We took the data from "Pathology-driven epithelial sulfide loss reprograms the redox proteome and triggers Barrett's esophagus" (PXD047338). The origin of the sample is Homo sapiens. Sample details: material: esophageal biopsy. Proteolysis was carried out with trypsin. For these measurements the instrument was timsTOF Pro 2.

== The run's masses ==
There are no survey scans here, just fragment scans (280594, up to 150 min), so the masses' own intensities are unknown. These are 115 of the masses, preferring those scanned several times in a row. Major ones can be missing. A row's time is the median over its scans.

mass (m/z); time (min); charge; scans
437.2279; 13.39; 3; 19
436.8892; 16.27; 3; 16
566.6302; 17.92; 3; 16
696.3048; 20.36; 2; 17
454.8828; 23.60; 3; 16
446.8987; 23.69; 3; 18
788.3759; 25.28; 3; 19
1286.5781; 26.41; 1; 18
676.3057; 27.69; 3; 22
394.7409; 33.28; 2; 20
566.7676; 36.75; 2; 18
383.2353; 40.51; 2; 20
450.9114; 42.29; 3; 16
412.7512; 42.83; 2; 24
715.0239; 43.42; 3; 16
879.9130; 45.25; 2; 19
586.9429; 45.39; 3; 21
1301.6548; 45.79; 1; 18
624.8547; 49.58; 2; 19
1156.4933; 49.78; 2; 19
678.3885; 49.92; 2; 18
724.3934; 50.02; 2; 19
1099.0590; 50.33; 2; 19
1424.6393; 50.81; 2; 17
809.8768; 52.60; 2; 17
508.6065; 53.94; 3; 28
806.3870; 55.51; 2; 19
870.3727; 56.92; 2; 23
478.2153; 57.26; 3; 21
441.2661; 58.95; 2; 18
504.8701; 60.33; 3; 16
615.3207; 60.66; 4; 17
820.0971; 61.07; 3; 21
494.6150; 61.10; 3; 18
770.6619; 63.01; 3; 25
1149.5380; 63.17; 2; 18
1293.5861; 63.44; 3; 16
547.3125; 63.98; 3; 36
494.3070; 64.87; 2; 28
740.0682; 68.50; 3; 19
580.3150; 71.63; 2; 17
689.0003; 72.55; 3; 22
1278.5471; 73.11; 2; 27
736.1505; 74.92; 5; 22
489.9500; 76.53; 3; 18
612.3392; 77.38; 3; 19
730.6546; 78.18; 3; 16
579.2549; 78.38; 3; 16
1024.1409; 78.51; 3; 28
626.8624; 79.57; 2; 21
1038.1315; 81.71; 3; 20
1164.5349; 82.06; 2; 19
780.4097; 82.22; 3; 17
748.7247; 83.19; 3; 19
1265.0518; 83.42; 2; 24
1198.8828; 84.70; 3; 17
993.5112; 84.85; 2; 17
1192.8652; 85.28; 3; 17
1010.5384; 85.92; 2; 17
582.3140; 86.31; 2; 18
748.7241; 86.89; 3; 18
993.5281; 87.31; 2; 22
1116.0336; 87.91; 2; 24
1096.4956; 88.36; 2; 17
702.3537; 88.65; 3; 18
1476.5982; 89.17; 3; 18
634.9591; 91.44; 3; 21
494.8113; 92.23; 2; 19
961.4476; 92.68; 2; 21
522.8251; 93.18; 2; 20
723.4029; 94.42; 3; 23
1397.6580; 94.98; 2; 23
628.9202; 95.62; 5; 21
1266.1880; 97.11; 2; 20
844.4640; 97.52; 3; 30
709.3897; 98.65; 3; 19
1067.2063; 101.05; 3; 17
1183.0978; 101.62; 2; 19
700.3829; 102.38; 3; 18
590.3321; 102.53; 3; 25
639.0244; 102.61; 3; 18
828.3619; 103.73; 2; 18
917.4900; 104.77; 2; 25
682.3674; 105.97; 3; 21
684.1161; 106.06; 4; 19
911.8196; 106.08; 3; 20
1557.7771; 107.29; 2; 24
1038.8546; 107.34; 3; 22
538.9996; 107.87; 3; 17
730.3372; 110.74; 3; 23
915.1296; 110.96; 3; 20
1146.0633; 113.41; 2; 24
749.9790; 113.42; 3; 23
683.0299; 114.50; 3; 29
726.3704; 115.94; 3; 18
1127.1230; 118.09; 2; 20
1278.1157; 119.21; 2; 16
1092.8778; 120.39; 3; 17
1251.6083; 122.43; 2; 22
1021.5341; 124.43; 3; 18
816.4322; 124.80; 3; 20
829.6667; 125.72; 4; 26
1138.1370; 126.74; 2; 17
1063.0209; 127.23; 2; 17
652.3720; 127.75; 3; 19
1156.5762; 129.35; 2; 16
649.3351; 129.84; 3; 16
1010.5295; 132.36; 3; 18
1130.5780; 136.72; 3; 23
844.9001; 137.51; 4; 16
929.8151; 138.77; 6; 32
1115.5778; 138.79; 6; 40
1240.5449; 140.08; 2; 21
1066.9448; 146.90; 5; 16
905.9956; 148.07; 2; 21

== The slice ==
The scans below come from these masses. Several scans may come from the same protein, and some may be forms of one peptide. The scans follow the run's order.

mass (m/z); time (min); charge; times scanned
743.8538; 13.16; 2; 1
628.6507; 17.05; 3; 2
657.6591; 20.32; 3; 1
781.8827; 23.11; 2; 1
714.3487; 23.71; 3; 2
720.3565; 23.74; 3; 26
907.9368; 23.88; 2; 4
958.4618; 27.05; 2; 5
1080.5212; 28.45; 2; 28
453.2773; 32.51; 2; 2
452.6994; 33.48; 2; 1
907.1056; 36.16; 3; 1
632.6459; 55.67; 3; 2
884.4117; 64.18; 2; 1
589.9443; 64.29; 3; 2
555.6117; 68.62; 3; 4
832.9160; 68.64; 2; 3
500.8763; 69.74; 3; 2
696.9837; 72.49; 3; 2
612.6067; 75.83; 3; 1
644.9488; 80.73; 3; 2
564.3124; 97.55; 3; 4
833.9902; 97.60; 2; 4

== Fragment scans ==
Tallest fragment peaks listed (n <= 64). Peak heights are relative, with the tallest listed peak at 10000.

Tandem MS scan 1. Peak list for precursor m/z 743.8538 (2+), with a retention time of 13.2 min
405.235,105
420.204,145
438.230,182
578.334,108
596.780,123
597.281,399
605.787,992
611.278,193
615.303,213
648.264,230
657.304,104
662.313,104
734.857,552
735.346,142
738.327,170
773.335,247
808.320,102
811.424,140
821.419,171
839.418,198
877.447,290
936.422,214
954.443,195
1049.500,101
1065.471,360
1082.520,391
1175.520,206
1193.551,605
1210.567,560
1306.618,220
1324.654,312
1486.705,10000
Candidate: YIQQDTKGDYQK [very high]
Source protein: Annexin A2 (ANXA2, P07355) (or a close relative)
Fragment ions: {"438.230": "y3", "839.418": "y7", "954.443": "y8", "1082.520": "y9", "1210.567": "y10", "605.787": "y10^2", "877.447": "b7", "1049.500": "b9", "821.419": "y7-H2O", "1065.471": "y9-NH3", "1193.551": "y10-NH3", "596.780": "y10-H2O^2", "597.281": "y10-NH3^2", "1306.618": "y11-NH3", "734.857": "p-H2O^2", "735.346": "p-NH3^2", "1486.705": "p"}

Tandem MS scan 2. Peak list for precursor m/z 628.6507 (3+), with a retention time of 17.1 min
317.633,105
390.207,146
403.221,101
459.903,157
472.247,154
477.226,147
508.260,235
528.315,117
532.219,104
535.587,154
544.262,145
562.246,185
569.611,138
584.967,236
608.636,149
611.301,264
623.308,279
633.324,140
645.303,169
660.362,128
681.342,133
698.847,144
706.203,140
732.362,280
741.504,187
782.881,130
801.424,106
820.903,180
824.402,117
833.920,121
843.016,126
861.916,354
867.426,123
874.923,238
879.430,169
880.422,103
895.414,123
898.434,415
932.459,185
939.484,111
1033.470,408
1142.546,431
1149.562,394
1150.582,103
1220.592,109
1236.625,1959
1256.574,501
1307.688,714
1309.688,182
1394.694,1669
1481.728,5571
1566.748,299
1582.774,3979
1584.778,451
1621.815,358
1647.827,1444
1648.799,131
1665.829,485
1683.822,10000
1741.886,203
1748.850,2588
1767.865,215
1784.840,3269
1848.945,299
Candidate: VTTTSSASVTTTSNASGRR [low]
Source protein: Keratin, type I cytoskeletal 13 (KRT13, P13646) (or a close relative), a common contaminant, if the peptide is right
Fragment ions: {"1236.625": "y12", "1394.694": "y14", "1481.728": "y15", "1582.774": "y16", "1683.822": "y17", "403.221": "b4", "932.459": "y9-NH3", "732.362": "y15-H2O^2", "782.881": "y16-H2O^2"}

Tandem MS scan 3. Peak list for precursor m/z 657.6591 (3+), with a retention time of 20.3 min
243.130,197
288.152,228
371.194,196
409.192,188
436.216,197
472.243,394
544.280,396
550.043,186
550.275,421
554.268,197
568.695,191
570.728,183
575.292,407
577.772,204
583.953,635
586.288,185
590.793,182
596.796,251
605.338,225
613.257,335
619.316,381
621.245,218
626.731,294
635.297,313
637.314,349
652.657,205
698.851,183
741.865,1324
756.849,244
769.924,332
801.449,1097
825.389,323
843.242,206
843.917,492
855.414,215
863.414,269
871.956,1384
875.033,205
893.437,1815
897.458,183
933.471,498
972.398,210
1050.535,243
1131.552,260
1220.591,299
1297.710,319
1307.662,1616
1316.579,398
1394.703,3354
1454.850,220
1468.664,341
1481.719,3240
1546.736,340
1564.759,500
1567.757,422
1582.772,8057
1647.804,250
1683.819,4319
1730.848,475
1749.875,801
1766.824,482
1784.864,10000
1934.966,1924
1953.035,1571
Candidate: SVTTTSSASVTTTSNASGRR [moderate]
Source protein: Keratin, type I cytoskeletal 13 (KRT13, P13646) (or a close relative), a common contaminant, if the peptide is right
Fragment ions: {"1050.535": "y10", "575.292": "y11^2", "1307.662": "y13", "1394.703": "y14", "1481.719": "y15", "1582.772": "y16", "1683.819": "y17", "1784.864": "y18", "288.152": "b3", "1564.759": "y16-H2O", "933.471": "y19-H2O^2", "371.194": "b4-H2O", "472.243": "b5-H2O"}

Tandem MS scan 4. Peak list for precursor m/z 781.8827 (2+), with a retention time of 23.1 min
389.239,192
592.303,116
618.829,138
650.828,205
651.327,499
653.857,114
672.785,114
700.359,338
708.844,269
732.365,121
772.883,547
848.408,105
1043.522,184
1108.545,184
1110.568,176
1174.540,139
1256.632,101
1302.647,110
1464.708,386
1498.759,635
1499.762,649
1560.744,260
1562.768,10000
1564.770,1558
Candidate: VYKEM[+15.9949]YKTDLEK [high]
Source protein: Annexin A2 (ANXA2, P07355) (or a close relative)
Fragment ions: {"389.239": "y3", "1043.522": "y8", "650.828": "y10^2", "732.365": "y11^2", "1174.540": "b9", "708.844": "b11^2", "618.829": "y10-CH4SO^2", "700.359": "y11-CH4SO^2", "772.883": "p-H2O^2"}

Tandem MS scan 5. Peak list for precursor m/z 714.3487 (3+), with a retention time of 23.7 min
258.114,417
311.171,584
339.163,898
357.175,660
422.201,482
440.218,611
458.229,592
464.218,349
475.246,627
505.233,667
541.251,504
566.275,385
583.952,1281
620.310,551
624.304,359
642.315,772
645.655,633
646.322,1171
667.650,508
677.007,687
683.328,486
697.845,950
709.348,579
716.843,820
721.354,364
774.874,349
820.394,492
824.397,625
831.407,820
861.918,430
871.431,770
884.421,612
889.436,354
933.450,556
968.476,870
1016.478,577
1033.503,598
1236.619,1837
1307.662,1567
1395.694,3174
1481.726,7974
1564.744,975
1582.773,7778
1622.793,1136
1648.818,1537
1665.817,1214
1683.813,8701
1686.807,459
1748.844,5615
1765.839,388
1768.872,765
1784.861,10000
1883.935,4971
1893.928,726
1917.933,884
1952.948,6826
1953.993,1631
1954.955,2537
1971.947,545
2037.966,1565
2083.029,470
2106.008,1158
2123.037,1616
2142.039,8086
Candidate: ST[-18.0106]SVTTTSSASVTTTSNASGRR [very low]; alternatively STS[-18.0106]VTTTSSASVTTTSNASGRR [very low]; alternatively S[-18.0106]TSVTTTSSASVTTTSNASGRR [very low]
The site of the modification is ambiguous.
Source protein: Keratin, type I cytoskeletal 13 (KRT13, P13646) (or a close relative), a common contaminant, if the peptide is right
Fragment ions (best match): {"475.246": "y9^2", "1236.619": "y12", "1307.662": "y13", "697.845": "y14^2", "1582.773": "y16", "1683.813": "y17", "1784.861": "y18", "1883.935": "y19", "357.175": "b4", "458.229": "b5", "1481.726": "b16", "831.407": "y8-NH3", "1033.503": "y10-NH3", "1564.744": "y16-H2O", "1665.817": "y17-H2O", "884.421": "y18-NH3^2", "1952.948": "y20-H2O", "339.163": "b4-H2O", "440.218": "b5-H2O", "541.251": "b6-H2O", "642.315": "b7-H2O"}

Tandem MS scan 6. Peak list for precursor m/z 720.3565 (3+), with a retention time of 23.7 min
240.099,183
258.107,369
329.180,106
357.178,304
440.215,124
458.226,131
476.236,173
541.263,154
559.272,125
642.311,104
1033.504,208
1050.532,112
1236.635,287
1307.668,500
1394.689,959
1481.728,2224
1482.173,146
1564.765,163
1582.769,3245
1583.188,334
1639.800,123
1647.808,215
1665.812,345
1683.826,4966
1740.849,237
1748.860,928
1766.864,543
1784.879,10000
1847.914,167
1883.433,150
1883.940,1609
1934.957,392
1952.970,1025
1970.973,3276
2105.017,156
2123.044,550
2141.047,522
Candidate: STSVTTTSSASVTTTSNASGRR [high]
Source protein: Keratin, type I cytoskeletal 13 (KRT13, P13646) (or a close relative), a common contaminant
Fragment ions: {"1050.532": "y10", "1236.635": "y12", "1307.668": "y13", "1394.689": "y14", "1481.728": "y15", "1582.769": "y16", "1683.826": "y17", "1784.879": "y18", "1883.940": "y19", "1970.973": "y20", "476.236": "b5", "1033.504": "y10-NH3", "1564.765": "y16-H2O", "1665.812": "y17-H2O", "1766.864": "y18-H2O", "1952.970": "y20-H2O", "258.107": "b3-H2O", "357.178": "b4-H2O", "458.226": "b5-H2O", "559.272": "b6-H2O"}

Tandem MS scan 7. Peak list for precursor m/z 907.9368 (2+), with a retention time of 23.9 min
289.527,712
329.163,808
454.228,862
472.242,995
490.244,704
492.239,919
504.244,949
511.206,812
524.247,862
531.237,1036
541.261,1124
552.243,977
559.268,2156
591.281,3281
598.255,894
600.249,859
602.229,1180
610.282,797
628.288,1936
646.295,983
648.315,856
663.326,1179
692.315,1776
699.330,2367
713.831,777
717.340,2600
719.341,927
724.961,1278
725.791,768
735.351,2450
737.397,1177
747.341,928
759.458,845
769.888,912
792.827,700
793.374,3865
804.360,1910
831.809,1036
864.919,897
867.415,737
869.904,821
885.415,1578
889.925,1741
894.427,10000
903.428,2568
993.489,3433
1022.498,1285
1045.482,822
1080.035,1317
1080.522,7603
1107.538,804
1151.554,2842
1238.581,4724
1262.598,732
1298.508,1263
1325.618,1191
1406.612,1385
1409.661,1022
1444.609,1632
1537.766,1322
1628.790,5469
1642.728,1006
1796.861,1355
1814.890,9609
Candidate: SVTTTSSASVTTTSNASGR [very high]
Source protein: Keratin, type I cytoskeletal 13 (KRT13, P13646) (or a close relative), a common contaminant
Fragment ions: {"504.244": "y5", "591.281": "y6", "692.315": "y7", "793.374": "y8", "894.427": "y9", "993.489": "y10", "1080.522": "y11", "1151.554": "y12", "1238.581": "y13", "1325.618": "y14", "663.326": "y14^2", "713.831": "y15^2", "1628.790": "y17", "490.244": "b5", "735.351": "b8", "1022.498": "b11", "1409.661": "y15-NH3", "472.242": "b5-H2O", "559.268": "b6-H2O", "646.295": "b7-H2O", "717.340": "b8-H2O", "804.360": "b9-H2O", "903.428": "b10-H2O"}

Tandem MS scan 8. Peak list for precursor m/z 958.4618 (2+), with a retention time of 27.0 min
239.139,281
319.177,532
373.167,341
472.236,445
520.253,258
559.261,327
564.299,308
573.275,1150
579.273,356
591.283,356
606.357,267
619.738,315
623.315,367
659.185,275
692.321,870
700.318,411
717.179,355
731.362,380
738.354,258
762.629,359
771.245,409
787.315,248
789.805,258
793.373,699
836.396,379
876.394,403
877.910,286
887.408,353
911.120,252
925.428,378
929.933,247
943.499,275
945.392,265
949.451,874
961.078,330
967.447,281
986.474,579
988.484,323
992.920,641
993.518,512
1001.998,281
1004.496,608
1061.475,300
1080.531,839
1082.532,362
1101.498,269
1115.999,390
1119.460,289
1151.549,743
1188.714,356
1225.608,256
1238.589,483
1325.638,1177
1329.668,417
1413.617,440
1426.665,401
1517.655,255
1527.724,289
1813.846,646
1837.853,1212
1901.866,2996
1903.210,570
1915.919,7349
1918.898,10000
Against scan 7, this peptide measures about 101.05 Da heavier. The peaks in common include that scan's y6, y7, y8, y11, y12 and y13. Moved by the same mass: that scan's b8 to 836.396 (b9 here), y14 to 1426.665 (y15 here).
Candidate: TSVTTTSSASVTTTSNASGR [high]
Source protein: Keratin, type I cytoskeletal 13 (KRT13, P13646) (or a close relative), a common contaminant
Fragment ions: {"319.177": "y3", "591.283": "y6", "692.321": "y7", "793.373": "y8", "1080.531": "y11", "1151.549": "y12", "1238.589": "y13", "1426.665": "y15", "1527.724": "y16", "836.396": "b9", "1325.638": "b14", "573.275": "y6-H2O", "472.236": "b5-H2O", "1004.496": "b11-H2O", "949.451": "p-H2O^2", "1915.919": "p"}

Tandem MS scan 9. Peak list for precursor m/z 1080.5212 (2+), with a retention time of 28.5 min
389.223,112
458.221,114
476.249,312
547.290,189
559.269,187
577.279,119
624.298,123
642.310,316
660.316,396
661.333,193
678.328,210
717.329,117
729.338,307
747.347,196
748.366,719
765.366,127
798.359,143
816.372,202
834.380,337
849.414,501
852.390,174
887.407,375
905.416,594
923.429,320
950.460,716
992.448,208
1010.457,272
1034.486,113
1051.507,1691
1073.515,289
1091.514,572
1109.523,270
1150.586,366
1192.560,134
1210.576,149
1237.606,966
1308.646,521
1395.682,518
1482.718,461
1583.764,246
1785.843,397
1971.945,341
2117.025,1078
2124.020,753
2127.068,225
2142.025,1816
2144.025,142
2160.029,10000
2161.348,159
Against scan 6, this peptide measures about 0.98 Da heavier. Shifted by that mass: scan 6's y10 to 1051.507, y12 to 1237.606, y13 to 1308.646, y14 to 1395.682, y15 to 1482.718.
Candidate: STSVTTTSSASVTTTSNASGR[+0.9840]R [low]; alternatively STSVTTTSSASVTTTSNASGRR[+0.9840] [very low]
The site of the modification is ambiguous.
Source protein: Keratin, type I cytoskeletal 13 (KRT13, P13646) (or a close relative), a common contaminant
Fragment ions (best match): {"389.223": "y3", "476.249": "y4", "547.290": "y5", "661.333": "y6", "748.366": "y7", "849.414": "y8", "950.460": "y9", "1051.507": "y10", "1150.586": "y11", "1237.606": "y12", "1308.646": "y13", "1395.682": "y14", "1482.718": "y15", "1583.764": "y16", "1785.843": "y18", "1971.945": "y20", "577.279": "b6", "678.328": "b7", "765.366": "b8", "852.390": "b9", "923.429": "b10", "1010.457": "b11", "1109.523": "b12", "1210.576": "b13", "1034.486": "y10-NH3", "458.221": "b5-H2O", "559.269": "b6-H2O", "660.316": "b7-H2O", "747.347": "b8-H2O", "834.380": "b9-H2O", "905.416": "b10-H2O", "992.448": "b11-H2O", "1091.514": "b12-H2O", "1192.560": "b13-H2O", "2160.029": "p"}

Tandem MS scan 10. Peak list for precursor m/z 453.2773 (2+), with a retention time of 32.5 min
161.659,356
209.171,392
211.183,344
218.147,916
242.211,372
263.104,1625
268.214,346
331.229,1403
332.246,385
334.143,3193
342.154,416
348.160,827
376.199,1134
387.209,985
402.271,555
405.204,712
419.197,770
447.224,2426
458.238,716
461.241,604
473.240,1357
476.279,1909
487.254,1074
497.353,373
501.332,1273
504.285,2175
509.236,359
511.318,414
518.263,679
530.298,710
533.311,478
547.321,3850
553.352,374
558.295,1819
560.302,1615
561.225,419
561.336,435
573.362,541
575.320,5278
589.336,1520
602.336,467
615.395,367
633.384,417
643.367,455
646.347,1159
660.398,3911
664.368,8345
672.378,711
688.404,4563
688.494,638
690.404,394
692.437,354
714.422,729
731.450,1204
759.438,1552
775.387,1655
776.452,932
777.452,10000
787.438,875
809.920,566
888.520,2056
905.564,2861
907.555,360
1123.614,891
Candidate: KLM[+31.9898]VALAK [high]
Source protein: Annexin A2 (ANXA2, P07355) (or a close relative)
Fragment ions: {"218.147": "y2", "331.229": "y3", "402.271": "y4", "501.332": "y5", "664.368": "y6", "777.452": "y7", "504.285": "b4", "575.320": "b5", "688.404": "b6", "759.438": "b7", "387.209": "b3-H2O", "487.254": "b4-NH3", "558.295": "b5-NH3", "731.450": "a7", "263.104": "internal-M[+31.9898]V", "334.143": "internal-M[+31.9898]VA", "447.224": "internal-LM[+31.9898]VA"}

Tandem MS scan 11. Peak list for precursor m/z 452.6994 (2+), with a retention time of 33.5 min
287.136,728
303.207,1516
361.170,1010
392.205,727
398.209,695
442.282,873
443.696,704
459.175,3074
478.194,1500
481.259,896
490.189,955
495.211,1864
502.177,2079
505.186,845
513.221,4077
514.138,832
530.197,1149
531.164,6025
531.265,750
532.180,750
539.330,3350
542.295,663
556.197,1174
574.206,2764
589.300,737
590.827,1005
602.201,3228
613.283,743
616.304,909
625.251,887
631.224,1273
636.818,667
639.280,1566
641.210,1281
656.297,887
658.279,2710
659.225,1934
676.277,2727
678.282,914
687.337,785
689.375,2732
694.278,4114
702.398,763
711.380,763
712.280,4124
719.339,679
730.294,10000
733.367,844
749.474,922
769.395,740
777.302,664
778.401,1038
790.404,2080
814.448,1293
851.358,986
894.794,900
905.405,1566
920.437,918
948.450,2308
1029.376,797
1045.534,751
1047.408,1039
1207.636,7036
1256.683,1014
Candidate: DLYDAGVK, carrying an aluminium ion in place of three protons (+23.958 Da) at an undetermined site [high]
Source protein: Annexin A2 (ANXA2, P07355) (or a close relative)
Fragment ions: {"303.207": "y3", "513.221": "y5", "676.277": "y6", "531.164": "b4", "602.201": "b5", "659.225": "b6", "495.211": "y5-H2O", "658.279": "y6-H2O", "641.210": "b6-H2O", "574.206": "a5", "631.224": "a6", "443.696": "p-H2O^2"}

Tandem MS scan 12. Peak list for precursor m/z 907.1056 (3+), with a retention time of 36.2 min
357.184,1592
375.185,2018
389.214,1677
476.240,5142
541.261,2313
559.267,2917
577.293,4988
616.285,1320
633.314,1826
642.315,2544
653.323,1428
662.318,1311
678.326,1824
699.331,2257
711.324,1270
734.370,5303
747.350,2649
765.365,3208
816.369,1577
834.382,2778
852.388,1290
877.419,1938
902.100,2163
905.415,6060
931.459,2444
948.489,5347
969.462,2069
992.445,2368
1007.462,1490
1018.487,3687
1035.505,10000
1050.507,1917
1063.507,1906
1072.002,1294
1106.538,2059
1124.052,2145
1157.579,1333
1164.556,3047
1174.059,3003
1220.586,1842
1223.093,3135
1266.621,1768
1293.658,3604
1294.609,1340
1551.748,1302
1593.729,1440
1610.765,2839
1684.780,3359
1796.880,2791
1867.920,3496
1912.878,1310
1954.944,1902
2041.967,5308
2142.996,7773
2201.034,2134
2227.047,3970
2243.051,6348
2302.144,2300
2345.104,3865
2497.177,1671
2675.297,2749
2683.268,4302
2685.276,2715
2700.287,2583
Candidate: STSVTTTSSASVTTTSNASGRRTSDVR at M+2 [low]; alternatively STSVTTTSSASVTTTSN[+0.9840]ASGRRTSDVR at M+1 [very low]
The 1 Da shift has two readings: isotope or deamidation.
Source protein: Keratin, type I cytoskeletal 13 (KRT13, P13646) (or a close relative), a common contaminant
Fragment ions (best match): {"389.214": "y3", "653.323": "y12^2", "375.185": "b4", "476.240": "b5", "577.293": "b6", "678.326": "b7", "765.365": "b8", "852.388": "b9", "1684.780": "b18", "357.184": "b4-H2O", "559.267": "b6-H2O", "747.350": "b8-H2O", "834.382": "b9-H2O", "905.415": "b10-H2O", "992.445": "b11-H2O"}

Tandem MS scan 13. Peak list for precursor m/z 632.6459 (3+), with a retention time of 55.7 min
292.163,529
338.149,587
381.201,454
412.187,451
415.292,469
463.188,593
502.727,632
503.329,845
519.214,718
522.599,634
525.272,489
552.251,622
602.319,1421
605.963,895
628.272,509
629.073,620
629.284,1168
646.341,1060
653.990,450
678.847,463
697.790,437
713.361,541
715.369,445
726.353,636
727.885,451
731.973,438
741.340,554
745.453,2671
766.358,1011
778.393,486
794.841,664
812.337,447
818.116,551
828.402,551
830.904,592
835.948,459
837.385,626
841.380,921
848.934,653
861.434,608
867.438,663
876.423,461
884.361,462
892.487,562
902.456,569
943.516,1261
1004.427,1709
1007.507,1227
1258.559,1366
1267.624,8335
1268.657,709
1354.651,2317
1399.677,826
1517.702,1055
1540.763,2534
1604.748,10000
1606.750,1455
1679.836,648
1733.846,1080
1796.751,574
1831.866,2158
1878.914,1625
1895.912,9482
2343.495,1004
Candidate: YKSYSPYDM[+15.9949]LESIRK [very high]
Source protein: Annexin A2 (ANXA2, P07355) (or a close relative)
Fragment ions: {"503.329": "y4", "745.453": "y6", "892.487": "y7", "1007.507": "y8", "1267.624": "y10", "1354.651": "y11", "1517.702": "y12", "1604.748": "y13", "292.163": "b2", "629.284": "b5", "726.353": "b6", "1004.427": "b8", "502.727": "b8^2", "943.516": "y8-CH4SO", "1895.912": "p"}

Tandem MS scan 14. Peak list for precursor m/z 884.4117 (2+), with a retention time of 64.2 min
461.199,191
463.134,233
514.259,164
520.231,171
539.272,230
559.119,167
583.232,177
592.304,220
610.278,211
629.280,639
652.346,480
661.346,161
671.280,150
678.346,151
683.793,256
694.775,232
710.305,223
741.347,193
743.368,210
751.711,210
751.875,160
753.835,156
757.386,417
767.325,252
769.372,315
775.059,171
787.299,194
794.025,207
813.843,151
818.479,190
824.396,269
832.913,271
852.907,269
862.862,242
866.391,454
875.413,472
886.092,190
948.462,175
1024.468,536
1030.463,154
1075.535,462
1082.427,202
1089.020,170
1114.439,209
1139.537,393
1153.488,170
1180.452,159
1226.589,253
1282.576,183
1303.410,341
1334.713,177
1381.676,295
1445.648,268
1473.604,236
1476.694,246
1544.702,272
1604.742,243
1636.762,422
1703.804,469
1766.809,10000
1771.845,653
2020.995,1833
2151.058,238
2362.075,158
Candidate: YKSYSPYDM[+15.9949]LESIR [high]
Source protein: Annexin A2 (ANXA2, P07355) (or a close relative)
Fragment ions: {"1139.537": "y9", "1226.589": "y10", "1476.694": "y12", "1604.742": "y13", "1024.468": "y8-H2O", "1075.535": "y9-CH4SO", "875.413": "p-H2O^2"}

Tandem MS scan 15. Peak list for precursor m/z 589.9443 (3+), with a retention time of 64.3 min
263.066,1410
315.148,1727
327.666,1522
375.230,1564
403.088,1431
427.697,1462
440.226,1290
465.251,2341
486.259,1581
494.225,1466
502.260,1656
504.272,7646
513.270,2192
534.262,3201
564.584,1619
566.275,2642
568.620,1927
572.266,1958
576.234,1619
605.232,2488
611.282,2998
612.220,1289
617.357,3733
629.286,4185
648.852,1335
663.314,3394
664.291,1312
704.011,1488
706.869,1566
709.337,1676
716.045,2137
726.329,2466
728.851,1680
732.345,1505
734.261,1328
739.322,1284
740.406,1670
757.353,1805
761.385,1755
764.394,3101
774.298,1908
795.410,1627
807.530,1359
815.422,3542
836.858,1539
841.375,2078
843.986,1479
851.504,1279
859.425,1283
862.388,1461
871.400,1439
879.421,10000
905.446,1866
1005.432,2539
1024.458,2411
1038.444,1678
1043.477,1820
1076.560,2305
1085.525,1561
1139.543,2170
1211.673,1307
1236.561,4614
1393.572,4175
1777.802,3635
Against scan 13, this peptide measures about 128.10 Da lighter. Recurring here: scan 13's b5. Shifted by that mass: scan 13's y4 to 375.230 (y3 here), y6 to 617.357 (y5 here), y7 to 764.394 (y6 here), y8 to 879.421 (y7 here), y10 to 1139.543 (y9 here).
Candidate: YKSYSPYDM[+15.9949]LESIR [high]
Source protein: Annexin A2 (ANXA2, P07355) (or a close relative)
Fragment ions: {"375.230": "y3", "504.272": "y4", "617.357": "y5", "764.394": "y6", "879.421": "y7", "1139.543": "y9", "629.286": "b5", "315.148": "b5^2", "726.329": "b6", "576.234": "b9^2", "1393.572": "b11", "486.259": "y4-H2O", "815.422": "y7-CH4SO", "862.388": "y7-NH3", "1024.458": "y8-H2O", "611.282": "b5-H2O", "871.400": "b7-H2O"}

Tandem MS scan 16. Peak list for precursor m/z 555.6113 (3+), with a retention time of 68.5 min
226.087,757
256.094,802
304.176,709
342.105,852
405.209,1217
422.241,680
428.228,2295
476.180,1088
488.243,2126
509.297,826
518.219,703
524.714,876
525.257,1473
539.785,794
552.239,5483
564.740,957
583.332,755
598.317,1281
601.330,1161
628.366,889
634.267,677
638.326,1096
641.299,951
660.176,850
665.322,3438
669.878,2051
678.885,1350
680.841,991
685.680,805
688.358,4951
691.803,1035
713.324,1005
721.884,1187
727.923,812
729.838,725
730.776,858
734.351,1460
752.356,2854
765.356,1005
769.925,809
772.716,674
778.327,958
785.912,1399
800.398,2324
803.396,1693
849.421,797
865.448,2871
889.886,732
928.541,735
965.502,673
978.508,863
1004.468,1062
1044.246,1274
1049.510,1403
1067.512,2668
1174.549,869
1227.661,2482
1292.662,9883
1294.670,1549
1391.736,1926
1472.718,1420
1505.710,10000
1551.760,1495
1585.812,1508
Candidate: GTDVPKW[+15.9949]ISIM[+15.9949]TER [high]
Source protein: Annexin A2 (ANXA2, P07355) (or a close relative)
Fragment ions: {"405.209": "y3", "552.239": "y4", "665.322": "y5", "752.356": "y6", "865.448": "y7", "1067.512": "y8", "1292.662": "y10", "1391.736": "y11", "598.317": "b6", "800.398": "b7", "488.243": "y4-CH4SO", "601.330": "y5-CH4SO", "688.358": "y6-CH4SO", "734.351": "y6-H2O", "1049.510": "y8-H2O", "525.257": "y8-H2O^2", "638.326": "y10-NH3^2", "256.094": "b3-H2O", "1472.718": "b13-H2O", "428.228": "internal-PKW[+15.9949]"}

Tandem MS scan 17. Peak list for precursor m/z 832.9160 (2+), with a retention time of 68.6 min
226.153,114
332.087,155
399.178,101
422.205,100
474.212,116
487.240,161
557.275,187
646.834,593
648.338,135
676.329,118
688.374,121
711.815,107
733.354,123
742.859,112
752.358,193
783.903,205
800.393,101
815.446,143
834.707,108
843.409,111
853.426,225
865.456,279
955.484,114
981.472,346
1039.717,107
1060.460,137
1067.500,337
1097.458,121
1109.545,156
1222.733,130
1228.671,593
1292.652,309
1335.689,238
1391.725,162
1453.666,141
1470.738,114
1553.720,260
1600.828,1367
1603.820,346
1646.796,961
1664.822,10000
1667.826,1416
Candidate: GTDVPKW[+15.9949]ISIM[+15.9949]TER [low]
Source protein: Annexin A2 (ANXA2, P07355) (or a close relative), if the peptide is right
Fragment ions: {"752.358": "y6", "865.456": "y7", "1067.500": "y8", "1292.652": "y10", "646.834": "y10^2", "1391.725": "y11", "800.393": "b7", "1228.671": "y10-CH4SO", "1664.822": "p"}

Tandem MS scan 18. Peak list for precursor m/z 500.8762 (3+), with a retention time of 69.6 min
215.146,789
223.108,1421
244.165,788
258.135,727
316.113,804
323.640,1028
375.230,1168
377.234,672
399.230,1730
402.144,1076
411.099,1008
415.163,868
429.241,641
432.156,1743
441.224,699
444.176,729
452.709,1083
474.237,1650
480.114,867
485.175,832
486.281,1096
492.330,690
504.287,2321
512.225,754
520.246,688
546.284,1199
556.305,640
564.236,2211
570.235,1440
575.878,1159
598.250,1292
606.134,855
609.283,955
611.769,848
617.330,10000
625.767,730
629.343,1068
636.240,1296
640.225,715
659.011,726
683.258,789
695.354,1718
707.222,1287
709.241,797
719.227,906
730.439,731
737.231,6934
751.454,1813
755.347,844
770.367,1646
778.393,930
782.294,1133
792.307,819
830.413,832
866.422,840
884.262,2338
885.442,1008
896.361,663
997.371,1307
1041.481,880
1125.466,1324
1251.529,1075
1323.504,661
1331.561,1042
Candidate: SYSPYDM[+15.9949]LESIR, carrying an aluminium ion in place of three protons (+23.958 Da) at an undetermined site [high]
Source protein: Annexin A2 (ANXA2, P07355) (or a close relative)
Fragment ions: {"375.230": "y3", "504.287": "y4", "625.767": "y10^2", "598.250": "b5", "737.231": "b6", "884.262": "b7", "997.371": "b8", "719.227": "b6-H2O", "223.108": "a2", "709.241": "a6"}

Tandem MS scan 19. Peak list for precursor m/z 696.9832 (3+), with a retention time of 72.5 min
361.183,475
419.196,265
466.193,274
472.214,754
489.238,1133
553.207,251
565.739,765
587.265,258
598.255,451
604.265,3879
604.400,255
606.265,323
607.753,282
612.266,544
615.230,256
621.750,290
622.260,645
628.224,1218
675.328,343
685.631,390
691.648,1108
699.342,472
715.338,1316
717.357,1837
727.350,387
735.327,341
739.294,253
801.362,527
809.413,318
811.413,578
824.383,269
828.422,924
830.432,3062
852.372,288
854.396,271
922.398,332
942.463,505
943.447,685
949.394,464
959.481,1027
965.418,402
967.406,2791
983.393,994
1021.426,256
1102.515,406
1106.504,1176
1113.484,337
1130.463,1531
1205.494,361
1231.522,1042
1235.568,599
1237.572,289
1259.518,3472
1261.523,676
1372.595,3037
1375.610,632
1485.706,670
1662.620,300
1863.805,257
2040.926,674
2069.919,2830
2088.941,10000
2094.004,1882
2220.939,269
Candidate: RAEDGSVIDYELIDQDAR, carrying an aluminium ion in place of three protons (+23.958 Da) at an undetermined site [high]
Source protein: Annexin A2 (ANXA2, P07355)
Fragment ions: {"361.183": "y3", "489.238": "y4", "604.265": "y5", "717.357": "y6", "830.432": "y7", "959.481": "y8", "1237.572": "y10", "739.294": "b7", "852.372": "b8", "967.406": "b9", "1130.463": "b10", "565.739": "b10^2", "1259.518": "b11", "1372.595": "b12", "1485.706": "b13", "922.398": "b16^2", "472.214": "y4-NH3", "699.342": "y6-H2O", "942.463": "y8-NH3", "949.394": "b9-H2O", "621.750": "b11-NH3^2", "824.383": "a8", "1231.522": "a11", "2088.941": "p"}

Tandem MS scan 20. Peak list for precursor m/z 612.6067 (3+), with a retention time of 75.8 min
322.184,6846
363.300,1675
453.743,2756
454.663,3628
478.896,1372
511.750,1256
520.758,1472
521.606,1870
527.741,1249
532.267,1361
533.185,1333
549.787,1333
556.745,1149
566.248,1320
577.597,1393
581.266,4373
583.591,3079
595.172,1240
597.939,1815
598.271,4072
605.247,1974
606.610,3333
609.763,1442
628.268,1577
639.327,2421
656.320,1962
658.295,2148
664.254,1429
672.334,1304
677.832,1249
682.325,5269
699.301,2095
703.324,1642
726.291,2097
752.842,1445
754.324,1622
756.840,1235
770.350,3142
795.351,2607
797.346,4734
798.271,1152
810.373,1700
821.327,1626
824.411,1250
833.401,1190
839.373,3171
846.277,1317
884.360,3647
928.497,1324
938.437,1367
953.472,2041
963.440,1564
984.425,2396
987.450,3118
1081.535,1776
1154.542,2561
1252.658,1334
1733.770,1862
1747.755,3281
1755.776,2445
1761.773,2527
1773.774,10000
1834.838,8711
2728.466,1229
Candidate: TDLEKDIISDTSGDFR + an aluminium ion in place of three protons (+23.958 Da) (site open) [high]
Source protein: Annexin A2 (ANXA2, P07355) (or a close relative)
Fragment ions: {"322.184": "y2", "581.266": "y5", "682.325": "y6", "797.346": "y7", "884.360": "y8", "810.373": "y14^2", "726.291": "b6", "839.373": "b7", "606.610": "p-H2O^3"}

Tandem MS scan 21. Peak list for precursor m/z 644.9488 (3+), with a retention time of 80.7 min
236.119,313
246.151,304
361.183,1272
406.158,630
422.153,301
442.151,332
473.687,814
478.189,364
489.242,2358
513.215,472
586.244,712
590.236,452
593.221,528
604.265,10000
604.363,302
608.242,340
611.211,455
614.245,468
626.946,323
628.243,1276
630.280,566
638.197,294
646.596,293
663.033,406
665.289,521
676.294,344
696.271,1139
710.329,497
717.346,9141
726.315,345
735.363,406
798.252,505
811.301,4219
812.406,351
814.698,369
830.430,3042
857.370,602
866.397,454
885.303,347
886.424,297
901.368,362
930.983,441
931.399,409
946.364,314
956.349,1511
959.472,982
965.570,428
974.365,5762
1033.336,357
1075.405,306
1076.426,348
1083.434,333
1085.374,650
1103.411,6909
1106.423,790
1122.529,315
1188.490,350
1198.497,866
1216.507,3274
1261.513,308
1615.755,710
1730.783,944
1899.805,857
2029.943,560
Against scan 19, the neutral mass is about 156.10 Da lighter. The peaks in common include that scan's y3, y4, y5, y6, y7 and y8. Shifted by that mass: scan 19's b9 to 811.301 (b8 here), b10 to 974.365 (b9 here), b11 to 1103.411 (b10 here), b12 to 1216.507 (b11 here).
Candidate: AEDGSVIDYELIDQDAR and an aluminium ion in place of three protons (+23.958 Da), position not fixed by the fragments [high]
Source protein: Annexin A2 (ANXA2, P07355)
Fragment ions: {"246.151": "y2", "361.183": "y3", "489.242": "y4", "604.265": "y5", "717.346": "y6", "830.430": "y7", "959.472": "y8", "1122.529": "y9", "1261.513": "y10", "931.399": "y16^2", "811.301": "b8", "974.365": "b9", "1103.411": "b10", "1216.507": "b11", "236.119": "y4-H2O^2", "586.244": "y5-H2O", "812.406": "y7-H2O", "442.151": "b5-H2O", "956.349": "b9-H2O", "1085.374": "b10-H2O", "1198.497": "b11-H2O", "946.364": "a9", "1075.405": "a10", "1188.490": "a11"}

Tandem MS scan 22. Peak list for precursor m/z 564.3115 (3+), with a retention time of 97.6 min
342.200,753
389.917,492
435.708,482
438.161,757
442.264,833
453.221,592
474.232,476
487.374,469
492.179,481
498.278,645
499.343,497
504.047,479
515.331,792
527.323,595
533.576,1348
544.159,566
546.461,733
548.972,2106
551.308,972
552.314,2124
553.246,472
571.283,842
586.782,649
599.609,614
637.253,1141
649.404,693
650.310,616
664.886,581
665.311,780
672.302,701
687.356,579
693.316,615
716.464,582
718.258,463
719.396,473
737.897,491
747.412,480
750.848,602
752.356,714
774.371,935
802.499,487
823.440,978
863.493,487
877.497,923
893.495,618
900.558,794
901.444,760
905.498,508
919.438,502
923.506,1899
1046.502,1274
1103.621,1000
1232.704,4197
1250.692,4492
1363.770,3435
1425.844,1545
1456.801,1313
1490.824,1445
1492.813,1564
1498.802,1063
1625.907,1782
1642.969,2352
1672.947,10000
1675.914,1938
Candidate: no reliable match

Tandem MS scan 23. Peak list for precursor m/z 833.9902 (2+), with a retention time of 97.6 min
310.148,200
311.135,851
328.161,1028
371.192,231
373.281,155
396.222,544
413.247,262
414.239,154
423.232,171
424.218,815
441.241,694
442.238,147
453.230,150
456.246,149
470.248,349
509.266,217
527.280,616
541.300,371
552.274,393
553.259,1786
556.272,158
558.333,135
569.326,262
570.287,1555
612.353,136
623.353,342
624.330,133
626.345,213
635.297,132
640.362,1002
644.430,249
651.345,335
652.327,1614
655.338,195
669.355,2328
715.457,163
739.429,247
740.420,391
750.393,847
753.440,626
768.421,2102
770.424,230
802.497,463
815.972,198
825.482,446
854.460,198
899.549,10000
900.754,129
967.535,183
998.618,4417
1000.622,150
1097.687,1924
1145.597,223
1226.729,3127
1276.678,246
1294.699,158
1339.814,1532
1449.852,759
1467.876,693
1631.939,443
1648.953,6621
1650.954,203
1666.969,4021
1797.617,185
Candidate: QAQIEVVPSASALIIK [very high]
Source protein: Large ribosomal subunit protein uL11 (RPL12, P30050)
Fragment ions: {"373.281": "y3", "644.430": "y6", "715.457": "y7", "802.497": "y8", "899.549": "y9", "998.618": "y10", "1097.687": "y11", "1226.729": "y12", "1339.814": "y13", "1467.876": "y14", "328.161": "b3", "441.241": "b4", "570.287": "b5", "669.355": "b6", "768.421": "b7", "1294.699": "b13", "1449.852": "y14-H2O", "310.148": "b3-H2O", "311.135": "b3-NH3", "423.232": "b4-H2O", "424.218": "b4-NH3", "552.274": "b5-H2O", "553.259": "b5-NH3", "651.345": "b6-H2O", "652.327": "b6-NH3", "1276.678": "b13-H2O", "413.247": "a4", "825.482": "p-NH3^2", "1666.969": "p", "371.192": "internal-QIE", "527.280": "internal-PSASAL"}

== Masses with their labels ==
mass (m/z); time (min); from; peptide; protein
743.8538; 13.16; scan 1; YIQQDTKGDYQK; ANXA2 (or a close relative)
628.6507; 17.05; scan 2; VTTTSSASVTTTSNASGRR (uncertain); KRT13 (or a close relative), a contaminant, if the peptide is right
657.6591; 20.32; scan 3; SVTTTSSASVTTTSNASGRR (uncertain); KRT13 (or a close relative), a contaminant, if the peptide is right
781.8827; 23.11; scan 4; VYKEM[+15.9949]YKTDLEK; ANXA2 (or a close relative)
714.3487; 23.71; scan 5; ST[-18.0106]SVTTTSSASVTTTSNASGRR (only a guess); KRT13 (or a close relative), a contaminant, if the peptide is right
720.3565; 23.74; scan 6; STSVTTTSSASVTTTSNASGRR; KRT13 (or a close relative), a contaminant
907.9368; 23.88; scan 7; SVTTTSSASVTTTSNASGR; KRT13 (or a close relative), a contaminant
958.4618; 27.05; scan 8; TSVTTTSSASVTTTSNASGR; KRT13 (or a close relative), a contaminant
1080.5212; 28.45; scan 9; STSVTTTSSASVTTTSNASGR[+0.9840]R (site uncertain); KRT13 (or a close relative), a contaminant
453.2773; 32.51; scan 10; KLM[+31.9898]VALAK; ANXA2 (or a close relative)
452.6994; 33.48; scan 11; DLYDAGVK with an aluminium ion in place of three protons (+23.958 Da); the site is not settled; ANXA2 (or a close relative)
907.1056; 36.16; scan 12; STSVTTTSSASVTTTSNASGRRTSDVR at M+2 (uncertain); KRT13 (or a close relative), a contaminant
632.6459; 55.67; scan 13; YKSYSPYDM[+15.9949]LESIRK; ANXA2 (or a close relative)
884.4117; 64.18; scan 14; YKSYSPYDM[+15.9949]LESIR; ANXA2 (or a close relative)
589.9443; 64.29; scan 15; YKSYSPYDM[+15.9949]LESIR; ANXA2 (or a close relative)
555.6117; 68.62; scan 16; GTDVPKW[+15.9949]ISIM[+15.9949]TER; ANXA2 (or a close relative)
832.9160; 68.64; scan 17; GTDVPKW[+15.9949]ISIM[+15.9949]TER (only a guess); ANXA2 (or a close relative), if the peptide is right
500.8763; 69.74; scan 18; SYSPYDM[+15.9949]LESIR with an aluminium ion in place of three protons (+23.958 Da) (unlocalised); ANXA2 (or a close relative)
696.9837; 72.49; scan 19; RAEDGSVIDYELIDQDAR plus an aluminium ion in place of three protons (+23.958 Da), site not determined; ANXA2
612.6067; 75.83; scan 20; TDLEKDIISDTSGDFR with an aluminium ion in place of three protons (+23.958 Da); the site is not settled; ANXA2 (or a close relative)
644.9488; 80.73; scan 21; AEDGSVIDYELIDQDAR with an aluminium ion in place of three protons (+23.958 Da); the site is not settled; ANXA2
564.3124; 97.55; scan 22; no label; -
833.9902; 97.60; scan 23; QAQIEVVPSASALIIK; RPL12

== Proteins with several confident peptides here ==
- Scans 1, 4, 10, 11, 13, 14, 15, 16, 18, 19, 20 and 21: 11 peptides of Annexin A2 (ANXA2, P07355). These scans cover residues 146-176, 179-204, 207-220, 232-246 and 318-329 of its 339 residues. 9 of the peptides could also come from a close relative. Scan 17 may belong here too.
- Scans 6, 7, 8, 9 and 12: 4 peptides of Keratin, type I cytoskeletal 13 (KRT13, P13646), a common contaminant. These scans cover residues 430-456 of its 458 residues. Scans 2, 3 and 5 may belong here too.